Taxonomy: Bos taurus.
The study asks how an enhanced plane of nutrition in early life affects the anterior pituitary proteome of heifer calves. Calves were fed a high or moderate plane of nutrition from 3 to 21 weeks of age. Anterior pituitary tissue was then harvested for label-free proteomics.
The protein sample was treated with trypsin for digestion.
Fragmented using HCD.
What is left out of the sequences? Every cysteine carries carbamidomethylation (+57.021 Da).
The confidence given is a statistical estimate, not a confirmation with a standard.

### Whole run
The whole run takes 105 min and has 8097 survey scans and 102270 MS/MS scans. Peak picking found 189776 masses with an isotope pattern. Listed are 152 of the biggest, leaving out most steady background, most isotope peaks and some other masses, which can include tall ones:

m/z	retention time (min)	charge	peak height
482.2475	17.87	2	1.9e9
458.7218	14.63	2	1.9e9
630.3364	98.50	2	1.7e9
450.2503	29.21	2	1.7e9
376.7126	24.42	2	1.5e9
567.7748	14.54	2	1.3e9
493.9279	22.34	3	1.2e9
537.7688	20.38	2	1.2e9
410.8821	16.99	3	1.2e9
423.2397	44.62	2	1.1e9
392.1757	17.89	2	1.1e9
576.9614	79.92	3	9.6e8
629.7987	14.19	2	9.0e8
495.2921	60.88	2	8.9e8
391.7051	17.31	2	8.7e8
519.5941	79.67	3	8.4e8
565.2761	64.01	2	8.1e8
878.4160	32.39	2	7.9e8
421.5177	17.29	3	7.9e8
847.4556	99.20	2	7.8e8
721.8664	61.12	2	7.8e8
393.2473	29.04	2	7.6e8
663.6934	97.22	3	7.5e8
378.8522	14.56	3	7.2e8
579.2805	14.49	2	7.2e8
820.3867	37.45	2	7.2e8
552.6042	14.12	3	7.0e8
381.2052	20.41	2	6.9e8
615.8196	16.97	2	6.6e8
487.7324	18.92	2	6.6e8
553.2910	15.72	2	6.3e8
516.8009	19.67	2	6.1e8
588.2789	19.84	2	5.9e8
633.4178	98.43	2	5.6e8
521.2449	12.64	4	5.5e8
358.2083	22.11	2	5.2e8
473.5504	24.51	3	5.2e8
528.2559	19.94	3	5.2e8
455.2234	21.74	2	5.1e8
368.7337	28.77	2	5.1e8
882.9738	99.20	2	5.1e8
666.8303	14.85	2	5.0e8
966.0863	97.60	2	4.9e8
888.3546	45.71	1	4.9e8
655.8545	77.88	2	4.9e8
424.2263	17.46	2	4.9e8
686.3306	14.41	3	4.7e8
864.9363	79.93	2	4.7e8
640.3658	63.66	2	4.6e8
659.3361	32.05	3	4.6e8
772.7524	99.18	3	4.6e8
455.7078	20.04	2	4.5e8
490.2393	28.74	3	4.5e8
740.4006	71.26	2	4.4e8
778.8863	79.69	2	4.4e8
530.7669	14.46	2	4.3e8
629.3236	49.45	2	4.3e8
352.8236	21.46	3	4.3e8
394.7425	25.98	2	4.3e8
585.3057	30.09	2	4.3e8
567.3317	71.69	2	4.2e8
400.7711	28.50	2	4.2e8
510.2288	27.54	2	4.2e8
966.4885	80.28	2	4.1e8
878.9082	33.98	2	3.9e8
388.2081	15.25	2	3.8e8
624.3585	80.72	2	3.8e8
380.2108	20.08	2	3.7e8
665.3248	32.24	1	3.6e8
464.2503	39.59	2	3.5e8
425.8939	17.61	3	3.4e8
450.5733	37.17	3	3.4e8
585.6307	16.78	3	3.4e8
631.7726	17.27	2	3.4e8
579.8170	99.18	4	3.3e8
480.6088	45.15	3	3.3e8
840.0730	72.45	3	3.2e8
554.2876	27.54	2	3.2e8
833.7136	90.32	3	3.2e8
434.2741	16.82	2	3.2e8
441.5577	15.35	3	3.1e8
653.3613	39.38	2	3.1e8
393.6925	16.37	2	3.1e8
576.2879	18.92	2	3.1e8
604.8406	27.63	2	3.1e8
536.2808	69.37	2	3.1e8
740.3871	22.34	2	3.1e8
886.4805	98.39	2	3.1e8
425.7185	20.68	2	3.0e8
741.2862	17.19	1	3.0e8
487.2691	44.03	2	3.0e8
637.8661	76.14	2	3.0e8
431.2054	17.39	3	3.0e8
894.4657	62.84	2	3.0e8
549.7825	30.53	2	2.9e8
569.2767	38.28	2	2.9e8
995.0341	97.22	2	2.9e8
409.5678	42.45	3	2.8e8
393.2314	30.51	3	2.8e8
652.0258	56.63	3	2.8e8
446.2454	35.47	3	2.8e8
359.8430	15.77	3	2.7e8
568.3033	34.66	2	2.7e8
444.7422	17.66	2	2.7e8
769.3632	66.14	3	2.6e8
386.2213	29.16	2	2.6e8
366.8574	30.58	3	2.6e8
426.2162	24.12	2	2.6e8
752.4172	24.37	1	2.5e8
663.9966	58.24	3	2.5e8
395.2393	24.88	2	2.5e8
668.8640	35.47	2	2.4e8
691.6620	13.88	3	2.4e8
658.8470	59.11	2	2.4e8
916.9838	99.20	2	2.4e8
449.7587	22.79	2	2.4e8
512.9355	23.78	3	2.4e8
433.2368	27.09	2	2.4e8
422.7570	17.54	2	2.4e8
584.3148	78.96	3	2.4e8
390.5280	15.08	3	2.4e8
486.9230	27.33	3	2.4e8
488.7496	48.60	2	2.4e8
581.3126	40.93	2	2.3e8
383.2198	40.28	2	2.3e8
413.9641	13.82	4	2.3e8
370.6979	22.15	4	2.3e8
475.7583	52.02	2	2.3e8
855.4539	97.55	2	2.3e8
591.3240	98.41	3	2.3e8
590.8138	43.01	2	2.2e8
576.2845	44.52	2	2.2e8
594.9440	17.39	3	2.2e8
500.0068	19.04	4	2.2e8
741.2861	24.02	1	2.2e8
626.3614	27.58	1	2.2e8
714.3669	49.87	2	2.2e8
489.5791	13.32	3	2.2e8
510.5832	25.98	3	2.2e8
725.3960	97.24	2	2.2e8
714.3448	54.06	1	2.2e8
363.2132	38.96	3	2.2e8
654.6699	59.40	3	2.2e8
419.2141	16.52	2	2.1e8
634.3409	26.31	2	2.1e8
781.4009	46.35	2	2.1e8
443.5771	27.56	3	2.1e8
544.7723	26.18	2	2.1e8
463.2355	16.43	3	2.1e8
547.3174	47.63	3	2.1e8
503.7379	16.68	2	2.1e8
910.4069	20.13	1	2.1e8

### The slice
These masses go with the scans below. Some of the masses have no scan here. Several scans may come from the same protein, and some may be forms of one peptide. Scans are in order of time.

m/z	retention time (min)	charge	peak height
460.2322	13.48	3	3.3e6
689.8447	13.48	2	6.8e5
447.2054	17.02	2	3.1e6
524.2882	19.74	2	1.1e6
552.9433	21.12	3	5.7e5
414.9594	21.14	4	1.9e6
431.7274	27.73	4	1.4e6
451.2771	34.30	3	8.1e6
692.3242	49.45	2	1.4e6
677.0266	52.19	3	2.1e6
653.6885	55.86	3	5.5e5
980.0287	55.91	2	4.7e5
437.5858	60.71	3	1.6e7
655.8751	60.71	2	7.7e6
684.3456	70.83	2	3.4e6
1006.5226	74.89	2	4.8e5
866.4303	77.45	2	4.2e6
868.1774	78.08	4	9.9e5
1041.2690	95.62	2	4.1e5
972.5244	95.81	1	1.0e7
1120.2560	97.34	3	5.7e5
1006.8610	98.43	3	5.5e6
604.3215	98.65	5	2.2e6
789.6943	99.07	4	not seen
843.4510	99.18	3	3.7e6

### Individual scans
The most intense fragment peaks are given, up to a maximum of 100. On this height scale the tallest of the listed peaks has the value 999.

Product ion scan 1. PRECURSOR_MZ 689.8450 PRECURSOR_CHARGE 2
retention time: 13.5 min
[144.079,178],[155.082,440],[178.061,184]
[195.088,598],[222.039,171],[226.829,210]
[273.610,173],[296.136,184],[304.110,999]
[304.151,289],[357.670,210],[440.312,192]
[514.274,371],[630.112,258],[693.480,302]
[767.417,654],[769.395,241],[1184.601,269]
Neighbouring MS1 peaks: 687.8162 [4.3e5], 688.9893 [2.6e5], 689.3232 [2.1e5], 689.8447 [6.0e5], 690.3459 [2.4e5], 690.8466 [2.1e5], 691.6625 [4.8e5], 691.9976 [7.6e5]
Interpreted peaks:
- 195.088: b2
- 296.136: b3
- 514.274: y4
- 767.417: y7
- 1184.601: y11
Candidate peptides:
  GHTSTQPGVPNQR (probable)
Protein: Basement membrane-specific heparan sulfate proteoglycan core protein (HSPG2, A0AAA9TDR0)

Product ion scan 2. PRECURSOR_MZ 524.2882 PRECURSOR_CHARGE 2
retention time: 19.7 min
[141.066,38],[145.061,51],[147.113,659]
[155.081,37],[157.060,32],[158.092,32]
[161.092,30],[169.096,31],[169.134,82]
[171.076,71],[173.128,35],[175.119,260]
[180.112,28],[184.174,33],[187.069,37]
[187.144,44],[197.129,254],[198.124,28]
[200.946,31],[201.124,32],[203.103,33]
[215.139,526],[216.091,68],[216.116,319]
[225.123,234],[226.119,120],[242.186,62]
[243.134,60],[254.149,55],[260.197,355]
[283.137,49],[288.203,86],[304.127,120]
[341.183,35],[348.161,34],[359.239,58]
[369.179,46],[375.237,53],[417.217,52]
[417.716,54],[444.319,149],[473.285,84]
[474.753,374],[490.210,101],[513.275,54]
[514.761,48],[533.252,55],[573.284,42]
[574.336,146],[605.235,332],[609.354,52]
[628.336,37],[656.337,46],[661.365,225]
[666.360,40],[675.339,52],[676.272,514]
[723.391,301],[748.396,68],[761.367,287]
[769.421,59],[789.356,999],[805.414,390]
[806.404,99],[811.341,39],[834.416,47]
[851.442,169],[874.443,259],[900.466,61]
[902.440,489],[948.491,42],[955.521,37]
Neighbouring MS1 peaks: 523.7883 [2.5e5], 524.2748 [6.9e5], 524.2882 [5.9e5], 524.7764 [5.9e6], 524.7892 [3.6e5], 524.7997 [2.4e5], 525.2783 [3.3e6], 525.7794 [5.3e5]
Interpreted peaks:
- 158.092: y1-NH3
- 169.134: a2
- 175.119: y1
- 197.129: b2
- 288.203: y2
- 375.237: y3
- 417.217: y8-H2O++
- 417.716: y8-NH3++
- 474.753: y9++
- 609.354: y5
- 666.360: y6
- 723.391: y7
- 834.416: y8-NH3
- 851.442: y8
- 948.491: y9
Candidate peptides:
  VPQGGPHSLR (confident)
Protein: Basement membrane-specific heparan sulfate proteoglycan core protein (HSPG2, A0AAA9TDR0)

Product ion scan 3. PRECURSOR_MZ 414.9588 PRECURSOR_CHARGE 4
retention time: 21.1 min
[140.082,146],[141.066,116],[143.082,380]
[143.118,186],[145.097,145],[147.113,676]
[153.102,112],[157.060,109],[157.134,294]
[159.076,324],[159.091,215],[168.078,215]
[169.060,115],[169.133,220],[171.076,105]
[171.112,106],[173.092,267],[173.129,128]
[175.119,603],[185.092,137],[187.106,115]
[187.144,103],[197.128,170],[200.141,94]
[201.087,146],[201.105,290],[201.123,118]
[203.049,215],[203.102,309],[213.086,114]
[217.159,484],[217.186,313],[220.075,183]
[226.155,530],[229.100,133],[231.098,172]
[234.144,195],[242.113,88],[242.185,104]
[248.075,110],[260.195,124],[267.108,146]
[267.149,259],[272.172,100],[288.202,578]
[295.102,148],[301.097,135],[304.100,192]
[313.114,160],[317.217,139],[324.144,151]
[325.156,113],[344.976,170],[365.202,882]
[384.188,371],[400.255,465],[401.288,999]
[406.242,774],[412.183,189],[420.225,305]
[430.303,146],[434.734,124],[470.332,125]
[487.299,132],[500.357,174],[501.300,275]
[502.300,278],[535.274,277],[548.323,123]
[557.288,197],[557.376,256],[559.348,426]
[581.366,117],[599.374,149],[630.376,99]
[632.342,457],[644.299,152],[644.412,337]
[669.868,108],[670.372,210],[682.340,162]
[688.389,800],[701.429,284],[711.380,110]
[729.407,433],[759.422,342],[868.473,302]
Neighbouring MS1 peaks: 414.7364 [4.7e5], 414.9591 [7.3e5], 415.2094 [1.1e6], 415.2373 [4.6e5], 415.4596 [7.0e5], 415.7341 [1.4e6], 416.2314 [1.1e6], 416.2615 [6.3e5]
Interpreted peaks:
- 147.113: y1
- 159.091: imm W
- 220.075: a2
- 234.144: y2
- 248.075: b2
- 301.097: b3-H2O
- 420.225: y3
- 434.734: y7++
- 557.288: y4
- 669.868: y12++
- 670.372: y5
- 868.473: y7
Candidate peptides:
  CSATGSPKPTIHWSK (probable)
Protein: Basement membrane-specific heparan sulfate proteoglycan core protein (HSPG2, A0AAA9TDR0)

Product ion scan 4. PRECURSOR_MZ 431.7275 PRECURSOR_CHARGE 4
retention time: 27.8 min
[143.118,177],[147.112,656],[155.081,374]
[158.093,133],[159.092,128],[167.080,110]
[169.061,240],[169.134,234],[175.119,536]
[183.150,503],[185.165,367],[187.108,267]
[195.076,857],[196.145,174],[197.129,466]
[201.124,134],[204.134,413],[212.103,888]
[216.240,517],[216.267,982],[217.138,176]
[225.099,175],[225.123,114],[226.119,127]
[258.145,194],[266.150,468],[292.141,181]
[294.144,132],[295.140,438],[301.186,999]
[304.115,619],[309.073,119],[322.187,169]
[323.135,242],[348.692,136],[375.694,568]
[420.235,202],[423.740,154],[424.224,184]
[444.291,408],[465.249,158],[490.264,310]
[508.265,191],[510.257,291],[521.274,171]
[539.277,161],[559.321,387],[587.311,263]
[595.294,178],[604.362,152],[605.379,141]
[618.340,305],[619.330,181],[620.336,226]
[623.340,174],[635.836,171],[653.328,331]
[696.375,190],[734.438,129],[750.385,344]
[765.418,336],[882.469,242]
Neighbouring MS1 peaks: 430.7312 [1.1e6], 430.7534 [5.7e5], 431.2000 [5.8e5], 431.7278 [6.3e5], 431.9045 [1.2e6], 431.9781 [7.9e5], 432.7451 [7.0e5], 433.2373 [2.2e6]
Interpreted peaks:
- 158.093: y1-NH3
- 169.061: b2-H2O
- 175.119: y1
- 323.135: b4-H2O
- 348.692: y6++
- 424.224: y12+++
- 444.291: y4
- 559.321: y5
- 587.311: y11++
- 635.836: y12++
- 696.375: y6
- 882.469: y8
Candidate peptides:
  EGGPLPPGHSVHDGVLR (probable)
Protein: Basement membrane-specific heparan sulfate proteoglycan core protein (HSPG2, A0AAA9TDR0)

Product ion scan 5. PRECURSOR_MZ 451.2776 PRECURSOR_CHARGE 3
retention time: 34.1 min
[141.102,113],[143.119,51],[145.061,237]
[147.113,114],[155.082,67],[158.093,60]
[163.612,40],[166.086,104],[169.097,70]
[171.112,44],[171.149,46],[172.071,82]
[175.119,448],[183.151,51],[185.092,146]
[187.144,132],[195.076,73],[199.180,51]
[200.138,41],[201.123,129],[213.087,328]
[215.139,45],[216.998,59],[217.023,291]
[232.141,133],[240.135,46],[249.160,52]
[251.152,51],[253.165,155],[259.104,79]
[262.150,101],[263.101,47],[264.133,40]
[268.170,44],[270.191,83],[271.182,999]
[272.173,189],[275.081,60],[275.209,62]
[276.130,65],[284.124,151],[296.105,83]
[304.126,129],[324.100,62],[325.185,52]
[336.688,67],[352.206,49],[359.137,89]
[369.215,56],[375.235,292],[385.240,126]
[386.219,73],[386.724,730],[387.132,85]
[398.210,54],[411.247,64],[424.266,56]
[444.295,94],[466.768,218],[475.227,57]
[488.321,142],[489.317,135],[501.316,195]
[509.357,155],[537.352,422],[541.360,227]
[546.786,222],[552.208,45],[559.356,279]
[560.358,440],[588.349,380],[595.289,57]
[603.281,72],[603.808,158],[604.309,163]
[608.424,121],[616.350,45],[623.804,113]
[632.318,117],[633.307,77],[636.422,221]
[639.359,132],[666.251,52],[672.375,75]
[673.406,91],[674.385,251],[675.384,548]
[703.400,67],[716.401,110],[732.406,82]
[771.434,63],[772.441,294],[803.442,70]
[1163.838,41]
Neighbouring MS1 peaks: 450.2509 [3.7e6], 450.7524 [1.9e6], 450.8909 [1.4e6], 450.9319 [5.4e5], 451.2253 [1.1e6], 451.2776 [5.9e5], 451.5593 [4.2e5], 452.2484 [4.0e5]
Interpreted peaks:
- 158.093: y1-NH3
- 175.119: y1
- 253.165: b2-NH3
- 270.191: b2
- 424.266: b4
- 444.295: y4
- 501.316: y5
- 509.357: a5
- 537.352: b5
- 588.349: y6
- 608.424: a6
- 636.422: b6
- 716.401: y7
Candidate peptides:
  LRPGIVQSGGIVR (confident)
Protein: Basement membrane-specific heparan sulfate proteoglycan core protein (HSPG2, A0AAA9TDR0)

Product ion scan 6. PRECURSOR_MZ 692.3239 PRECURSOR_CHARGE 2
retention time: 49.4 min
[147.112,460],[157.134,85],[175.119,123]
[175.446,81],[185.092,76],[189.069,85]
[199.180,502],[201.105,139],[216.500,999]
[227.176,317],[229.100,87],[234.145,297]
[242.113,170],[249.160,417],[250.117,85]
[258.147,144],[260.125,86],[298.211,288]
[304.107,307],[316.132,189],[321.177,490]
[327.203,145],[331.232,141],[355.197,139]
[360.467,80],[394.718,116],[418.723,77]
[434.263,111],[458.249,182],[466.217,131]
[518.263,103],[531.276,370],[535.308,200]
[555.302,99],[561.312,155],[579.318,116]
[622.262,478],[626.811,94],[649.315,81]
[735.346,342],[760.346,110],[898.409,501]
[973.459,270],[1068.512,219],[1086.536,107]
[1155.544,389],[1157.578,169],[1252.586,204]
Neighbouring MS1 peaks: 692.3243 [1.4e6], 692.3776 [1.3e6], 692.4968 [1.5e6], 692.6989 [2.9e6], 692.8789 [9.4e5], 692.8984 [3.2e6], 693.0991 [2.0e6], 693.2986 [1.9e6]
Interpreted peaks:
- 175.119: y1
- 201.105: a2
- 229.100: b2
- 242.113: internal-PSG
- 316.132: b3
- 355.197: internal-PSGL
- 518.263: internal-PSGLY
- 622.262: y5
- 735.346: y6
- 898.409: y7
- 1068.512: y9
- 1155.544: y10
- 1252.586: y11
Candidate peptides:
  MPSGLYLGTCER (confident)
Protein: Basement membrane-specific heparan sulfate proteoglycan core protein (HSPG2, A0AAA9TDR0)
Probably co-isolated: LIAINVNDPEASK, charge 2, m/z 692.38; its peaks: y1 147.112, b2 227.176, y2 234.145, b3 298.211, y5 531.276, y7 760.346, y9 973.459, y10 1086.536, y11 1157.578

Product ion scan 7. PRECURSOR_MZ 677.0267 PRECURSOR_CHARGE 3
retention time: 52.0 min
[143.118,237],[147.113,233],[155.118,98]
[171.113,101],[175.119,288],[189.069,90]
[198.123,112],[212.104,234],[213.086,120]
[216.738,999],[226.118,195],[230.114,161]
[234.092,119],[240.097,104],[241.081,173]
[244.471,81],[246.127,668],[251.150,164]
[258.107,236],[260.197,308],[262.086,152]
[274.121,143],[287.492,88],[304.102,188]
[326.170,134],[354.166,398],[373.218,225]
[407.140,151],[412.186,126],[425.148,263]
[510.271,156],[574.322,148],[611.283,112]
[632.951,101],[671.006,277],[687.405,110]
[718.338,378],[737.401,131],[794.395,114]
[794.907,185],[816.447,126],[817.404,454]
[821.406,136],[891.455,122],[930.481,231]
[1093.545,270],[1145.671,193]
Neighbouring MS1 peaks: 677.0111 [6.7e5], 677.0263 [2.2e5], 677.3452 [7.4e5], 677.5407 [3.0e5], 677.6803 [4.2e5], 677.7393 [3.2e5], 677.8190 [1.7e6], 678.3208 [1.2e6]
Interpreted peaks:
- 175.119: y1
- 246.127: a2
- 274.121: b2
- 373.218: y3
- 510.271: y4
- 737.401: y6
- 1145.671: y10
Candidate peptides:
  CLPQADQAPLVVQVHPTR (probable)
Protein: Basement membrane-specific heparan sulfate proteoglycan core protein (HSPG2, A0AAA9TDR0)
Probably co-isolated: CTYLVLDEADR, charge 2, m/z 677.82; its peaks: b2 262.086, b3 425.148, y6 718.338, y7 817.404, y8 930.481, y9 1093.545

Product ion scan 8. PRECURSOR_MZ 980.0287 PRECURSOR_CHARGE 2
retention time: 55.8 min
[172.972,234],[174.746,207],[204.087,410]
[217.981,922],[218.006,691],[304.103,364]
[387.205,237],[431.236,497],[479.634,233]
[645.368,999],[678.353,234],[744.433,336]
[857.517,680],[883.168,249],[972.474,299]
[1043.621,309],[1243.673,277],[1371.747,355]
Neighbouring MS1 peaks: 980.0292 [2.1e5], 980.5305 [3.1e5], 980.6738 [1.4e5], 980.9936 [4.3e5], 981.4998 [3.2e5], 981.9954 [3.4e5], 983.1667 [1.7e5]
Interpreted peaks:
- 431.236: y3
- 645.368: y5
- 744.433: y6
- 857.517: y7
- 1043.621: y9
- 1371.747: y12
Candidate peptides:
  VVSGSGTQEASVLVTIQQR (probable)
Protein: Basement membrane-specific heparan sulfate proteoglycan core protein (HSPG2, A0AAA9TDR0)

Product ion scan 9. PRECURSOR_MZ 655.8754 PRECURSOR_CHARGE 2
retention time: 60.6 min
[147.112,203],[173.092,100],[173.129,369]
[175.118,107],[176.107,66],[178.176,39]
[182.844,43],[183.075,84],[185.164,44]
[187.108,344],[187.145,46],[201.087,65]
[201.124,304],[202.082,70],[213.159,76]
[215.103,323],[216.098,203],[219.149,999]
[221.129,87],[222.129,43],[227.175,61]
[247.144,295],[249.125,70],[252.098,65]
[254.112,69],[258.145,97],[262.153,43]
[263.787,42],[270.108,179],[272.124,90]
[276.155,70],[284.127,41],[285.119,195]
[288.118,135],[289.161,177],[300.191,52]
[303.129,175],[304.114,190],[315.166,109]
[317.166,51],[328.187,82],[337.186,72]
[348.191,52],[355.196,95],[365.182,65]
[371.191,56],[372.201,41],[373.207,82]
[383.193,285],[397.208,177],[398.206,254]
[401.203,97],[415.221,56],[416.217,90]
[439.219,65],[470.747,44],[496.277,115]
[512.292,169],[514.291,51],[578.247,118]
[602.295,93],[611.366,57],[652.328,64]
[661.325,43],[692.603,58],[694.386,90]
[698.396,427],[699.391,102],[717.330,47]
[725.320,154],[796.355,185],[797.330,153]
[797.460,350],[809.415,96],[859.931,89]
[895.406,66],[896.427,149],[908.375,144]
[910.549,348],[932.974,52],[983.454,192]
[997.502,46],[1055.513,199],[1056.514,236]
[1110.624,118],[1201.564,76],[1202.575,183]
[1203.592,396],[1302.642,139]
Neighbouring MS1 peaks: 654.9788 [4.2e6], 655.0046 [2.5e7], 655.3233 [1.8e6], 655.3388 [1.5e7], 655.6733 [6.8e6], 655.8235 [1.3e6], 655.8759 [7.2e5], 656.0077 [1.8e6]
Interpreted peaks:
- 173.092: a2
- 175.118: y1
- 183.075: b2-H2O
- 201.087: b2
- 262.153: y2
- 270.108: b3-H2O
- 288.118: b3
- 300.191: internal-IVS
- 373.207: a4
- 383.193: b4-H2O
- 401.203: b4
- 496.277: b5-H2O
- 512.292: y4
- 514.291: b5
- 611.366: y5
- 698.396: y6
- 797.460: y7
- 910.549: y8
Candidate peptides:
  EASIIVSVLHSR (confident)
Protein: Basement membrane-specific heparan sulfate proteoglycan core protein (HSPG2, A0AAA9TDR0)
Probably co-isolated: VFTNSLVFGTSDRVYEK, charge 3, m/z 654.67; its peaks: y1 147.112, b2 247.144, y2 276.155, b3 348.191, y3 439.219, y5 694.386, y6 809.415, y8 997.502

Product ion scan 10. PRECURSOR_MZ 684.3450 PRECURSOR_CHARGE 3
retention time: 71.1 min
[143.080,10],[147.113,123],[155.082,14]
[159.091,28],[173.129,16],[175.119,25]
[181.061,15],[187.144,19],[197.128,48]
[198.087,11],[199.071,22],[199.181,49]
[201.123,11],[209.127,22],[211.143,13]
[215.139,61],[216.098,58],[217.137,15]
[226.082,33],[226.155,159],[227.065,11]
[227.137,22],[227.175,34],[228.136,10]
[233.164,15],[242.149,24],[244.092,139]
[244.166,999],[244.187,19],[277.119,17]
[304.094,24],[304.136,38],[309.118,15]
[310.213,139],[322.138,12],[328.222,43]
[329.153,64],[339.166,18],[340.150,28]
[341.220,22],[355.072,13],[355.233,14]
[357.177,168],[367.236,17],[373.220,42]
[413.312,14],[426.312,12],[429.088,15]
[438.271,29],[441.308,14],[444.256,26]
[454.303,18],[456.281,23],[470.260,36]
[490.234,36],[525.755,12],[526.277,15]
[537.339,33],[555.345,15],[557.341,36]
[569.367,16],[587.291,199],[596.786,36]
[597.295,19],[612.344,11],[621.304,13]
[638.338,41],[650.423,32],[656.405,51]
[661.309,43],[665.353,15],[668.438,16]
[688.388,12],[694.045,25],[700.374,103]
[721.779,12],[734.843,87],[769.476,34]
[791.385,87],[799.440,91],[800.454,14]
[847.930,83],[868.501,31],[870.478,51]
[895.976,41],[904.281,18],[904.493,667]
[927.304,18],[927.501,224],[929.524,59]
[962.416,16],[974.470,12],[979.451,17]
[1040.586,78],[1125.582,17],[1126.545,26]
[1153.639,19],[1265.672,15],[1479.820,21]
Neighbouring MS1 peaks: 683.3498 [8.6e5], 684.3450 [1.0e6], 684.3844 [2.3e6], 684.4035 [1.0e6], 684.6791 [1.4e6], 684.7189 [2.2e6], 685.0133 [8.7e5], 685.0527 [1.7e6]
Interpreted peaks:
- 175.119: y1
- 216.098: a2
- 226.082: b2-H2O
- 227.065: b2-NH3
- 244.092: b2
- 339.166: b3-H2O
- 340.150: b3-NH3
- 357.177: b3
- 470.260: b4
- 490.234: y8++
- 525.755: y9++
- 596.786: y11++
- 621.304: y5-NH3
- 638.338: y5
- 661.309: y12++
- 734.843: y13++
- 791.385: y14++
- 847.930: y15++
- 979.451: y8
Candidate peptides:
  NELLLFEAAAPEDSGRYR (confident)
Protein: Basement membrane-specific heparan sulfate proteoglycan core protein (HSPG2, A0AAA9TDR0)
Probably co-isolated: GDGPICLVLAPTR, charge 2, m/z 684.87; its peaks: y3 373.220, y4 444.256, y5 557.341, y6 656.405, y8 929.524

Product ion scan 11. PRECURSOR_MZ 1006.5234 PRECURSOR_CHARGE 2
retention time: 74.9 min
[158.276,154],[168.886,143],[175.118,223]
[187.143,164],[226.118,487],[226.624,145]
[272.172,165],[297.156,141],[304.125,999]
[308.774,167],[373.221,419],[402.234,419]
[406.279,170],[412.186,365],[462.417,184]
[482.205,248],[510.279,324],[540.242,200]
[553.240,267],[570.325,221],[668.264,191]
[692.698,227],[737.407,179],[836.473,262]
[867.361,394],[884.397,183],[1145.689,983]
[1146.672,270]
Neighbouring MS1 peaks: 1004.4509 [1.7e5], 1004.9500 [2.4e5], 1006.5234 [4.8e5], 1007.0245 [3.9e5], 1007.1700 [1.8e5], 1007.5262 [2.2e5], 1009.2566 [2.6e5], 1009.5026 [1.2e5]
Against scan 7, the neutral mass is about 17.03 Da lighter. Recurring here: scan 7's y1, y3, y4, y6 and y10.
Interpreted peaks:
- 175.118: y1
- 297.156: internal-QAP
- 373.221: y3
- 482.205: b4
- 510.279: y4
- 553.240: b5
- 668.264: b6
- 737.407: y6
- 836.473: y7
- 867.361: b8
- 1145.689: y10
Candidate peptides:
  CLPQ[-17.0265]ADQAPLVVQVHPTR (likely)
Protein: Basement membrane-specific heparan sulfate proteoglycan core protein (HSPG2, A0AAA9TDR0), if the peptide is right

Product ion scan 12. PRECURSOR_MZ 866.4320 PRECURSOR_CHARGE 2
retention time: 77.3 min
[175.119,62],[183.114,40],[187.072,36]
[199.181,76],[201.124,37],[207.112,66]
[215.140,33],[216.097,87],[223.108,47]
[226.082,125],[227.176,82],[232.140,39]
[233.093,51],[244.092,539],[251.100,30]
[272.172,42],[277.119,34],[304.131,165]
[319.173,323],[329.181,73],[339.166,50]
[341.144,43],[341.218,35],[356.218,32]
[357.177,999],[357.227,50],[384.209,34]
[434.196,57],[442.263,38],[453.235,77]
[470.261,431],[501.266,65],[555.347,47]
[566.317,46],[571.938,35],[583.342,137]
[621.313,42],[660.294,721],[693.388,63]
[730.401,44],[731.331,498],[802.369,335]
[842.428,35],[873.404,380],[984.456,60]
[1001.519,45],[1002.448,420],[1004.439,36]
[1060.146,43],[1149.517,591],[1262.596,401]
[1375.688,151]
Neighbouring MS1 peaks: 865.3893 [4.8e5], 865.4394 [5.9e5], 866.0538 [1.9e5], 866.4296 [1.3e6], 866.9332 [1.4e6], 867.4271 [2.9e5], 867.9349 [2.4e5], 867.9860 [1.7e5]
Compared with scan 10, the neutral mass is about 319.16 Da lighter. The peaks in common include that scan's b2, b3, b4 and y1. Moved by the same mass: that scan's y5 to 319.173 (y3 here), y8 to 660.294 (y6 here).
Interpreted peaks:
- 175.119: y1
- 199.181: internal-LL-CO
- 216.097: a2
- 226.082: b2-H2O
- 227.176: internal-LL
- 232.140: y2
- 244.092: b2
- 277.119: internal-FE
- 319.173: y3
- 329.181: a3
- 339.166: b3-H2O
- 356.218: internal-ELL
- 357.177: b3
- 434.196: y4
- 442.263: a4
- 453.235: b4-NH3
- 470.261: b4
- 555.347: a5
- 566.317: b5-NH3
- 583.342: b5
- 660.294: y6
- 731.331: y7
- 802.369: y8
- 842.428: b7-NH3
- 873.404: y9
- 1002.448: y10
- 1149.517: y11
- 1262.596: y12
- 1375.688: y13
Candidate peptides:
  NELLLFEAAAPEDSGR (confident)
Protein: Basement membrane-specific heparan sulfate proteoglycan core protein (HSPG2, A0AAA9TDR0)

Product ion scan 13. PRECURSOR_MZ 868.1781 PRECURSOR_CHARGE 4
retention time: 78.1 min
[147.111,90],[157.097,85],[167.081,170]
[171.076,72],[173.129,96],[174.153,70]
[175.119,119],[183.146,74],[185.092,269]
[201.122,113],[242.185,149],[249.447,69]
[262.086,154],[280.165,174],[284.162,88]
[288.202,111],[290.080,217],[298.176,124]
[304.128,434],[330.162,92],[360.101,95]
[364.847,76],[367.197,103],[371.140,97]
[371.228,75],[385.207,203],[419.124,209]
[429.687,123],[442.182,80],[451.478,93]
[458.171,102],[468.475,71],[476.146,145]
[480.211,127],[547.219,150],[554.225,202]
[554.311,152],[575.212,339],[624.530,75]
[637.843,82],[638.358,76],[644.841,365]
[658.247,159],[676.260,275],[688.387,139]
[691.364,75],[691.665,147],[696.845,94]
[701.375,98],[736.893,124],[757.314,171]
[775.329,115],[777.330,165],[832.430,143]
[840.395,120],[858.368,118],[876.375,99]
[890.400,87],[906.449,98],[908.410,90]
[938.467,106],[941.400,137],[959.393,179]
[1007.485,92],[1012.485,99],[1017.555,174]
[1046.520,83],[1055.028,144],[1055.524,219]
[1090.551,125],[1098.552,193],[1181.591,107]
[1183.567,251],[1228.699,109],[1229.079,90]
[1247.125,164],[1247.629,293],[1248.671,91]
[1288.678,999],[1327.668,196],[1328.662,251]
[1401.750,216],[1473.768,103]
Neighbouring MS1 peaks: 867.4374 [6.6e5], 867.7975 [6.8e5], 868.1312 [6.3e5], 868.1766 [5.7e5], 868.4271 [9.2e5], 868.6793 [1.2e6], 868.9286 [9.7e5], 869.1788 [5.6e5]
Interpreted peaks:
- 157.097: internal-GV
- 167.081: internal-PS-H2O
- 173.129: internal-VT-CO
- 175.119: y1
- 185.092: internal-PS
- 201.122: internal-VT
- 262.086: a2
- 280.165: internal-PSL-H2O
- 288.202: y2
- 290.080: b2
- 298.176: internal-PSL
- 385.207: internal-PSLS
- 419.124: b3
- 476.146: b4
- 547.219: a5
- 554.311: y4
- 575.212: b5
- 644.841: y11++
- 658.247: b6-H2O
- 676.260: b6
- 691.364: y5
- 701.375: y12++
- 736.893: y13++
- 757.314: b7-H2O
- 775.329: b7
- 858.368: b8-H2O
- 876.375: b8
- 906.449: y7
- 1007.485: y8
- 1046.520: y19-NH3++
- 1055.028: y19++
- 1055.524: y19++ isotope
- 1098.552: y20++
- 1247.125: y23++
- 1247.629: y23++ isotope
- 1288.678: y11
- 1401.750: y12
Candidate peptides:
  CEEGVTVTTPSLSGTDSYLALPALTNTHHELR (confident)
Protein: Basement membrane-specific heparan sulfate proteoglycan core protein (HSPG2, A0AAA9TDR0)

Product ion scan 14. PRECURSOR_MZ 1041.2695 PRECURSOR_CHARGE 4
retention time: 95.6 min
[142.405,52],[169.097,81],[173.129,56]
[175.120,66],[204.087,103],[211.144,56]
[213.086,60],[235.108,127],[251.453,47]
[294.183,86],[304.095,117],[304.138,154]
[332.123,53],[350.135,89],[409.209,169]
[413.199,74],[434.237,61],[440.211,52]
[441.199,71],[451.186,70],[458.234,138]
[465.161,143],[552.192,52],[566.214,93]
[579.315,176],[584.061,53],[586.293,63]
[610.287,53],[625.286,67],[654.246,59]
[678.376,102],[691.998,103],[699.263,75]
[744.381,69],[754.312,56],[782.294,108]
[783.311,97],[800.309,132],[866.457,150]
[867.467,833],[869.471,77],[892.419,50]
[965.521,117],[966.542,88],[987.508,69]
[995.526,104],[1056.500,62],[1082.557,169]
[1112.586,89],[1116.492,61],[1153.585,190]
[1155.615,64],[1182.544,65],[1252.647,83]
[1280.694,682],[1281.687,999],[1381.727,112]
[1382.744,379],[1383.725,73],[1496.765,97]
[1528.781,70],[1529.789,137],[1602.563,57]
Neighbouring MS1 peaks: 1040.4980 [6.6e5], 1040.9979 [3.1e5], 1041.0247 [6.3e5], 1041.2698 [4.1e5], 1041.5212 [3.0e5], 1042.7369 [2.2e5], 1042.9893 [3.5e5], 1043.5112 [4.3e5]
Interpreted peaks:
- 175.120: y1
- 434.237: y8++
- 440.211: internal-PDVQ
- 458.234: y4
- 586.293: y5
- 610.287: b5-H2O
- 867.467: y8
- 995.526: y9
- 1056.500: b10
- 1082.557: y10
- 1153.585: y11
- 1182.544: b12-H2O
Candidate peptides:
  YTLSYTAGAQGSPLSDPDVQITGNNIMLVASQPALQGPER with an M+2 precursor (possible)
  YTLSYTAGAQGSPLSDPDVQITGN[+0.9840]NIMLVASQPALQGPER with an M+1 precursor (unlikely)
  YTLSYTAGAQGSPLSDPDVQITGNN[+0.9840]IMLVASQPALQGPER with an M+1 precursor (unlikely)
Deamidation and a 13C precursor both add about 1 Da.
Protein: Basement membrane-specific heparan sulfate proteoglycan core protein (HSPG2, A0AAA9TDR0)

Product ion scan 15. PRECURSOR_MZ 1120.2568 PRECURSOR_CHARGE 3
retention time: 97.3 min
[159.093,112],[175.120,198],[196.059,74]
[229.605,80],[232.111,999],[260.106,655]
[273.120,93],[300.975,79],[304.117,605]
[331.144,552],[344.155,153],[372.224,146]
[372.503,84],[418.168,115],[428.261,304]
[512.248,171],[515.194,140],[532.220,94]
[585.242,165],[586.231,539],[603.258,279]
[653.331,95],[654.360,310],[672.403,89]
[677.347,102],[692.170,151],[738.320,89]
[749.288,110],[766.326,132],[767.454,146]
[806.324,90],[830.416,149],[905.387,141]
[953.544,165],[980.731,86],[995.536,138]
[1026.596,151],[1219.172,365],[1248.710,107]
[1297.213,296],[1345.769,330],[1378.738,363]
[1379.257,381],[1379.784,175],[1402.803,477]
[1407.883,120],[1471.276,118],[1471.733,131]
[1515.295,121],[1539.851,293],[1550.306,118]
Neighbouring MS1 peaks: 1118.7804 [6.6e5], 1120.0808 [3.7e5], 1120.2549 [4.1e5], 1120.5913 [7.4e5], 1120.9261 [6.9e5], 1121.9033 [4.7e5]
Interpreted peaks:
- 175.120: y1
- 232.111: a2
- 260.106: b2
- 273.120: internal-ASN
- 331.144: b3
- 344.155: internal-ASNA
- 418.168: b4
- 428.261: y4
- 515.194: b5-NH3
- 532.220: b5
- 585.242: b6-H2O
- 586.231: b6-NH3
- 603.258: b6
- 654.360: y6
- 738.320: a7
- 749.288: b7-NH3
- 766.326: b7
- 767.454: y7
- 806.324: b8-NH3
- 905.387: b9-NH3
- 953.544: y9
- 1026.596: y20++
- 1219.172: y24++
- 1248.710: y12
- 1297.213: y26++
- 1345.769: y13
- 1378.738: y27++
- 1402.803: y14
- 1471.276: y29++
- 1539.851: y15
- 1550.306: y31++
Candidate peptides:
  CVASNAYGVAQSVVNLSVHGPPVVSVLPEGPVR (confident)
Protein: Basement membrane-specific heparan sulfate proteoglycan core protein (HSPG2, A0AAA9TDR0)

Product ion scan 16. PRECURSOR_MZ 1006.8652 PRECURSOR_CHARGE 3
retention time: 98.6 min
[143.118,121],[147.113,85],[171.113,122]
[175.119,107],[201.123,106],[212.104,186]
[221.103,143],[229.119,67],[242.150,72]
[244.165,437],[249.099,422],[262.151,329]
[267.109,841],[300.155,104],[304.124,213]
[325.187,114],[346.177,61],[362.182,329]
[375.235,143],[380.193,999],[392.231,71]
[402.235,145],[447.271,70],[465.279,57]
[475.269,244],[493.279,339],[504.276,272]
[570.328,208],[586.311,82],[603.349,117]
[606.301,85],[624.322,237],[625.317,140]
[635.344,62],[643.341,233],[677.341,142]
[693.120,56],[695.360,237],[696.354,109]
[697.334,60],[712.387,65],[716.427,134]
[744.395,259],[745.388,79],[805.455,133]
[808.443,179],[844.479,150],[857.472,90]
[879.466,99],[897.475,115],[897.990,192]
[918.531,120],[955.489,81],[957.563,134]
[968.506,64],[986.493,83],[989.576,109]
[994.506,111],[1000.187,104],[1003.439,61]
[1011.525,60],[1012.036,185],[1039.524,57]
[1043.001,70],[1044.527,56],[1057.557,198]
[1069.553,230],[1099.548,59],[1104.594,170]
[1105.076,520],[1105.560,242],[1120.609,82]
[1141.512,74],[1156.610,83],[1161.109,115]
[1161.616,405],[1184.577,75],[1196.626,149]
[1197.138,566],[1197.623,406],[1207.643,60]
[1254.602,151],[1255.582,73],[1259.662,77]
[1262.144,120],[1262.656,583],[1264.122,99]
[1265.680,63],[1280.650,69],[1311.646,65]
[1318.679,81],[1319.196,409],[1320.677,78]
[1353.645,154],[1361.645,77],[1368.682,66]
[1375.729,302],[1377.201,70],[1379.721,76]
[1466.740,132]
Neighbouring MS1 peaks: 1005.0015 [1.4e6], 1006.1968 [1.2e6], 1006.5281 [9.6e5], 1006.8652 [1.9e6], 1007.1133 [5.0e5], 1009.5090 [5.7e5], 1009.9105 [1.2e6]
Interpreted peaks:
- 175.119: y1
- 201.123: internal-SL
- 229.119: internal-DI
- 249.099: b2-H2O
- 262.151: y2
- 267.109: b2
- 300.155: internal-LAD
- 362.182: b3-H2O
- 380.193: b3
- 475.269: b4-H2O
- 493.279: b4
- 606.301: b5-H2O
- 624.322: b5
- 677.341: b6-H2O
- 695.360: b6
- 808.443: b7
- 879.466: b8
- 897.990: y16++
- 955.489: y17++
- 968.506: b18++
- 994.506: b9
- 1000.187: precursor-H2O+++
- 1012.036: y18++
- 1069.553: y19++
- 1105.076: y20++
- 1161.616: y21++
- 1197.138: y22++
- 1262.656: y23++
- 1319.196: y24++
- 1368.682: y12
- 1375.729: y25++
Candidate peptides:
  EHLLMALADIDSLLIQ[+0.9840]ASHTQRPAESR with an M+2 precursor (possible)
  EHLLMALADIDSLLIQASHTQ[+0.9840]RPAESR with an M+2 precursor (unlikely)
Protein: Basement membrane-specific heparan sulfate proteoglycan core protein (HSPG2, A0AAA9TDR0)

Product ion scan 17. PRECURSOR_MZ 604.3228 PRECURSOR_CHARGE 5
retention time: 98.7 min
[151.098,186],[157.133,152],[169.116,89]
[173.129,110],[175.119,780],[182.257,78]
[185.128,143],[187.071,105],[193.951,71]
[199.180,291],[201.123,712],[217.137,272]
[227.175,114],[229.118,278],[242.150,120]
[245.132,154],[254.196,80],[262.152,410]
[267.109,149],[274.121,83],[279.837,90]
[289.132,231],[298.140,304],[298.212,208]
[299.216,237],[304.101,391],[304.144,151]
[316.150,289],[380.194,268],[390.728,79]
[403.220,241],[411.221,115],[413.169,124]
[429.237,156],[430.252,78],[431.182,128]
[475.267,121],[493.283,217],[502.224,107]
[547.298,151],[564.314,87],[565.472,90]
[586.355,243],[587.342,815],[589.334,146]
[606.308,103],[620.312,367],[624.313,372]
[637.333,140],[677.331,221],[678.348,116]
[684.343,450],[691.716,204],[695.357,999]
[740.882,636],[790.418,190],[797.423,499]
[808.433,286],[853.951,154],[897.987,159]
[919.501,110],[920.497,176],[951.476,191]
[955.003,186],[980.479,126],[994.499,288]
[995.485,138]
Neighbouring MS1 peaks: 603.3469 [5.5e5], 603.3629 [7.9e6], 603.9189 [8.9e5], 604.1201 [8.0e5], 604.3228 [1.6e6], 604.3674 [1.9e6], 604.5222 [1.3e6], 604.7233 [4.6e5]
Interpreted peaks:
- 157.133: internal-AL-CO
- 173.129: internal-SL-CO
- 175.119: y1
- 185.128: internal-AL
- 187.071: internal-AD
- 199.180: internal-LL-CO
- 201.123: internal-SL
- 217.137: internal-LM-CO
- 227.175: internal-LL
- 229.118: internal-DI
- 242.150: internal-IQ
- 245.132: internal-LM
- 262.152: y2
- 267.109: b2
- 298.140: internal-PAE
- 316.150: internal-IDS
- 380.194: b3
- 429.237: internal-IDSL
- 475.267: b4-H2O
- 493.283: b4
- 606.308: b5-H2O
- 620.312: y11++
- 624.313: b5
- 677.331: b6-H2O
- 684.343: y12++
- 695.357: b6
- 740.882: y13++
- 790.418: b7-H2O
- 797.423: y14++
- 808.433: b7
- 955.003: y17++
- 994.499: b9
Candidate peptides:
  EHLLMALADIDSLLIQASHTQRPAESR with an M+2 precursor (confident)
Protein: Basement membrane-specific heparan sulfate proteoglycan core protein (HSPG2, A0AAA9TDR0)

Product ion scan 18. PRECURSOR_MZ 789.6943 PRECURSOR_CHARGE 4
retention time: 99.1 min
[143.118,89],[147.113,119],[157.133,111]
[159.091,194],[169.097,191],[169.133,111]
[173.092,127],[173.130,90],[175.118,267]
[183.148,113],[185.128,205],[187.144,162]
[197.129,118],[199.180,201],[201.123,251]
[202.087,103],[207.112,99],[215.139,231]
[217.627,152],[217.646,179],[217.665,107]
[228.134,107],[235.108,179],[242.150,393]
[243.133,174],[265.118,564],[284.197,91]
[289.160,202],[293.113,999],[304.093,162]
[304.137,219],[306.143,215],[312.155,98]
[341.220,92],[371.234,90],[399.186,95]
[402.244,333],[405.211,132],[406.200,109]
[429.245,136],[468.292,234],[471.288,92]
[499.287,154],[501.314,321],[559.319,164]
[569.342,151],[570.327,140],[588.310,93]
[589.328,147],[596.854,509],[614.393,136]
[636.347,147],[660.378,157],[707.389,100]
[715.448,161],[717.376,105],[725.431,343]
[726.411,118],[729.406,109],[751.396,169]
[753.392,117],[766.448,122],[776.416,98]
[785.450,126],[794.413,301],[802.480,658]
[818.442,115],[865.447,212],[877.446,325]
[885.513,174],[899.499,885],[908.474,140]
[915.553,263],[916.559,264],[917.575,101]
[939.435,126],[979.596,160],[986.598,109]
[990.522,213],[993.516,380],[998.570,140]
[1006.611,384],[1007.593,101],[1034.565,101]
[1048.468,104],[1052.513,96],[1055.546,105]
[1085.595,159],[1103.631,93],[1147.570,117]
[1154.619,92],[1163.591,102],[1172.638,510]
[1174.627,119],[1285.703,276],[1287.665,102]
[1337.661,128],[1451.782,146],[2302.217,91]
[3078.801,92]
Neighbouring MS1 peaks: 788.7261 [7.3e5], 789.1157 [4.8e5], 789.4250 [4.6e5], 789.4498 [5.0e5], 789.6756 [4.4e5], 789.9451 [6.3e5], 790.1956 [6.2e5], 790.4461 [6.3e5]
Interpreted peaks:
- 175.118: y1
- 371.234: y3
- 468.292: y4
- 499.287: b6
- 569.342: y5
- 596.854: y12++
- 725.431: y7
- 1006.611: y10
Candidate peptides:
  VVGGSVPLESSVLVSIEPVDSVPALGVTPPVR (probable)
Protein: Basement membrane-specific heparan sulfate proteoglycan core protein (HSPG2, A0AAA9TDR0)
Probably co-isolated: KPLVIIAEDVDGEALSTLVLNR, charge 3, m/z 789.12; its peaks: y2 289.160, y3 402.244, y4 501.314, y5 614.393, y6 715.448, y7 802.480, y9 986.598

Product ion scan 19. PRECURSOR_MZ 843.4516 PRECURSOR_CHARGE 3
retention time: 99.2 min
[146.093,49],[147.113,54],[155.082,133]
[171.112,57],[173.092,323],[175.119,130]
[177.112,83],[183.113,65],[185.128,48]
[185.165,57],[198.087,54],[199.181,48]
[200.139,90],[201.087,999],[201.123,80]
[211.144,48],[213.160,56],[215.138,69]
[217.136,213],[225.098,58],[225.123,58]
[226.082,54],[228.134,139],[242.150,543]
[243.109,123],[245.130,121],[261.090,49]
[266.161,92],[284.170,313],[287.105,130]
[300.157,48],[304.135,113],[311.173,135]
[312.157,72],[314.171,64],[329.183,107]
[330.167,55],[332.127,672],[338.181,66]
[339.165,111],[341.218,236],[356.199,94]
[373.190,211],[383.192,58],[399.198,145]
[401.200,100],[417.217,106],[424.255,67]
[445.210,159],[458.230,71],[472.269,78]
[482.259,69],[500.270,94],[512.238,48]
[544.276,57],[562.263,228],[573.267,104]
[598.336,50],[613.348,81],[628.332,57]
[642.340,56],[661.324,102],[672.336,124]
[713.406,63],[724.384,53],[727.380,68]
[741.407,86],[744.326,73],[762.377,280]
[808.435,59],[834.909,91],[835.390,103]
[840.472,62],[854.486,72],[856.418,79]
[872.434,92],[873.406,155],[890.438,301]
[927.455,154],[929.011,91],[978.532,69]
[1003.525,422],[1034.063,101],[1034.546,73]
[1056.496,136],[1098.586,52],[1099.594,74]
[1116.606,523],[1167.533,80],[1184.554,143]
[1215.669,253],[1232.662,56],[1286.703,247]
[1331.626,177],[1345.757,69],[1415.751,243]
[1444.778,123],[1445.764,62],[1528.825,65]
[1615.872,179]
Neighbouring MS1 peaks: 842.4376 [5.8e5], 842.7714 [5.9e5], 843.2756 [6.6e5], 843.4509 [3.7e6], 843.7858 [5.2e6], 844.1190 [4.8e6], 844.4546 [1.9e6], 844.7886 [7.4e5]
Interpreted peaks:
- 147.113: y1
- 171.112: internal-AV
- 173.092: a2
- 183.113: internal-SL-H2O
- 185.165: internal-VL-CO
- 200.139: internal-QV-CO
- 201.087: b2
- 201.123: internal-SL
- 213.160: internal-VL
- 217.136: internal-ML-CO
- 228.134: internal-QV
- 242.150: internal-LQ
- 245.130: internal-ML
- 261.090: internal-EM
- 266.161: y2-H2O
- 284.170: y2
- 300.157: internal-EAV
- 304.135: a3
- 311.173: internal-LQS-H2O
- 312.157: internal-SLE-H2O
- 314.171: internal-LEA
- 329.183: internal-LQS
- 330.167: internal-SLE
- 332.127: b3
- 341.218: internal-LQV
- 373.190: internal-MLQ
- 399.198: y3
- 401.200: internal-SLEA
- 417.217: a4
- 445.210: b4
- 562.263: y4
- 573.267: b5
- 661.324: y5
- 672.336: b6
- 762.377: y6
- 808.435: y14++
- 872.434: y7-H2O
- 873.406: y7-NH3
- 890.438: y7
- 929.011: y16++
- 978.532: y17++
- 1003.525: y8
- 1034.063: y18-NH3++
- 1098.586: y9-H2O
- 1099.594: y9-NH3
- 1116.606: y9
- 1215.669: y10
- 1286.703: y11
- 1415.751: y12
- 1528.825: y13
- 1615.872: y14
Candidate peptides:
  AEMLQVLQSLEAVLIQTVYDHK (confident)
Protein: Basement membrane-specific heparan sulfate proteoglycan core protein (HSPG2, A0AAA9TDR0)

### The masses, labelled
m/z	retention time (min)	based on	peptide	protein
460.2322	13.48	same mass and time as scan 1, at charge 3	GHTSTQPGVPNQR	HSPG2
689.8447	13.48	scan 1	GHTSTQPGVPNQR	HSPG2
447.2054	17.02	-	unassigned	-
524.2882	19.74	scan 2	VPQGGPHSLR	HSPG2
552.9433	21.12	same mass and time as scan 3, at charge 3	CSATGSPKPTIHWSK	HSPG2
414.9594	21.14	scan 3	CSATGSPKPTIHWSK	HSPG2
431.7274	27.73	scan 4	EGGPLPPGHSVHDGVLR	HSPG2
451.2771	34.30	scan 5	LRPGIVQSGGIVR	HSPG2
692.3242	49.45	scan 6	MPSGLYLGTCER	HSPG2
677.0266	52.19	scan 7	CLPQADQAPLVVQVHPTR	HSPG2
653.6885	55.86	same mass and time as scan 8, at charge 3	VVSGSGTQEASVLVTIQQR	HSPG2
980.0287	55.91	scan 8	VVSGSGTQEASVLVTIQQR	HSPG2
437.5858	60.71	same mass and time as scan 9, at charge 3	EASIIVSVLHSR	HSPG2
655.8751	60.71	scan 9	EASIIVSVLHSR	HSPG2
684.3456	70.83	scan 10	NELLLFEAAAPEDSGRYR	HSPG2
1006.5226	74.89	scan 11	CLPQ[-17.0265]ADQAPLVVQVHPTR (uncertain)	HSPG2, if the peptide is right
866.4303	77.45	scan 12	NELLLFEAAAPEDSGR	HSPG2
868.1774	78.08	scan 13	CEEGVTVTTPSLSGTDSYLALPALTNTHHELR	HSPG2
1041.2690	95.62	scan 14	YTLSYTAGAQGSPLSDPDVQITGNNIMLVASQPALQGPER with an M+2 precursor (uncertain)	HSPG2
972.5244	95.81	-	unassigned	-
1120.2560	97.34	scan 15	CVASNAYGVAQSVVNLSVHGPPVVSVLPEGPVR	HSPG2
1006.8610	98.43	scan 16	EHLLMALADIDSLLIQ[+0.9840]ASHTQRPAESR with an M+2 precursor (uncertain)	HSPG2
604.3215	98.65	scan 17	EHLLMALADIDSLLIQASHTQRPAESR with an M+2 precursor	HSPG2
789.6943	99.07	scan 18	VVGGSVPLESSVLVSIEPVDSVPALGVTPPVR	HSPG2
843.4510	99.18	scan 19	AEMLQVLQSLEAVLIQTVYDHK	HSPG2

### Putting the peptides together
- Scans 1, 2, 3, 4, 5, 6, 7, 8, 9, 10, 12, 13, 14, 15, 16, 17, 18 and 19: 17 peptides of Basement membrane-specific heparan sulfate proteoglycan core protein (HSPG2, A0AAA9TDR0). These scans cover residues 649-661, 681-702, 1076-1102, 1148-1159, 1419-1458, 1670-1687, 1690-1699, 2127-2138, 2420-2451, 2516-2534, 3102-3134, 3243-3257, 3357-3374, 3446-3462, 3539-3551 and 3931-3962 of its 4401 residues. Scan 11 may belong here too.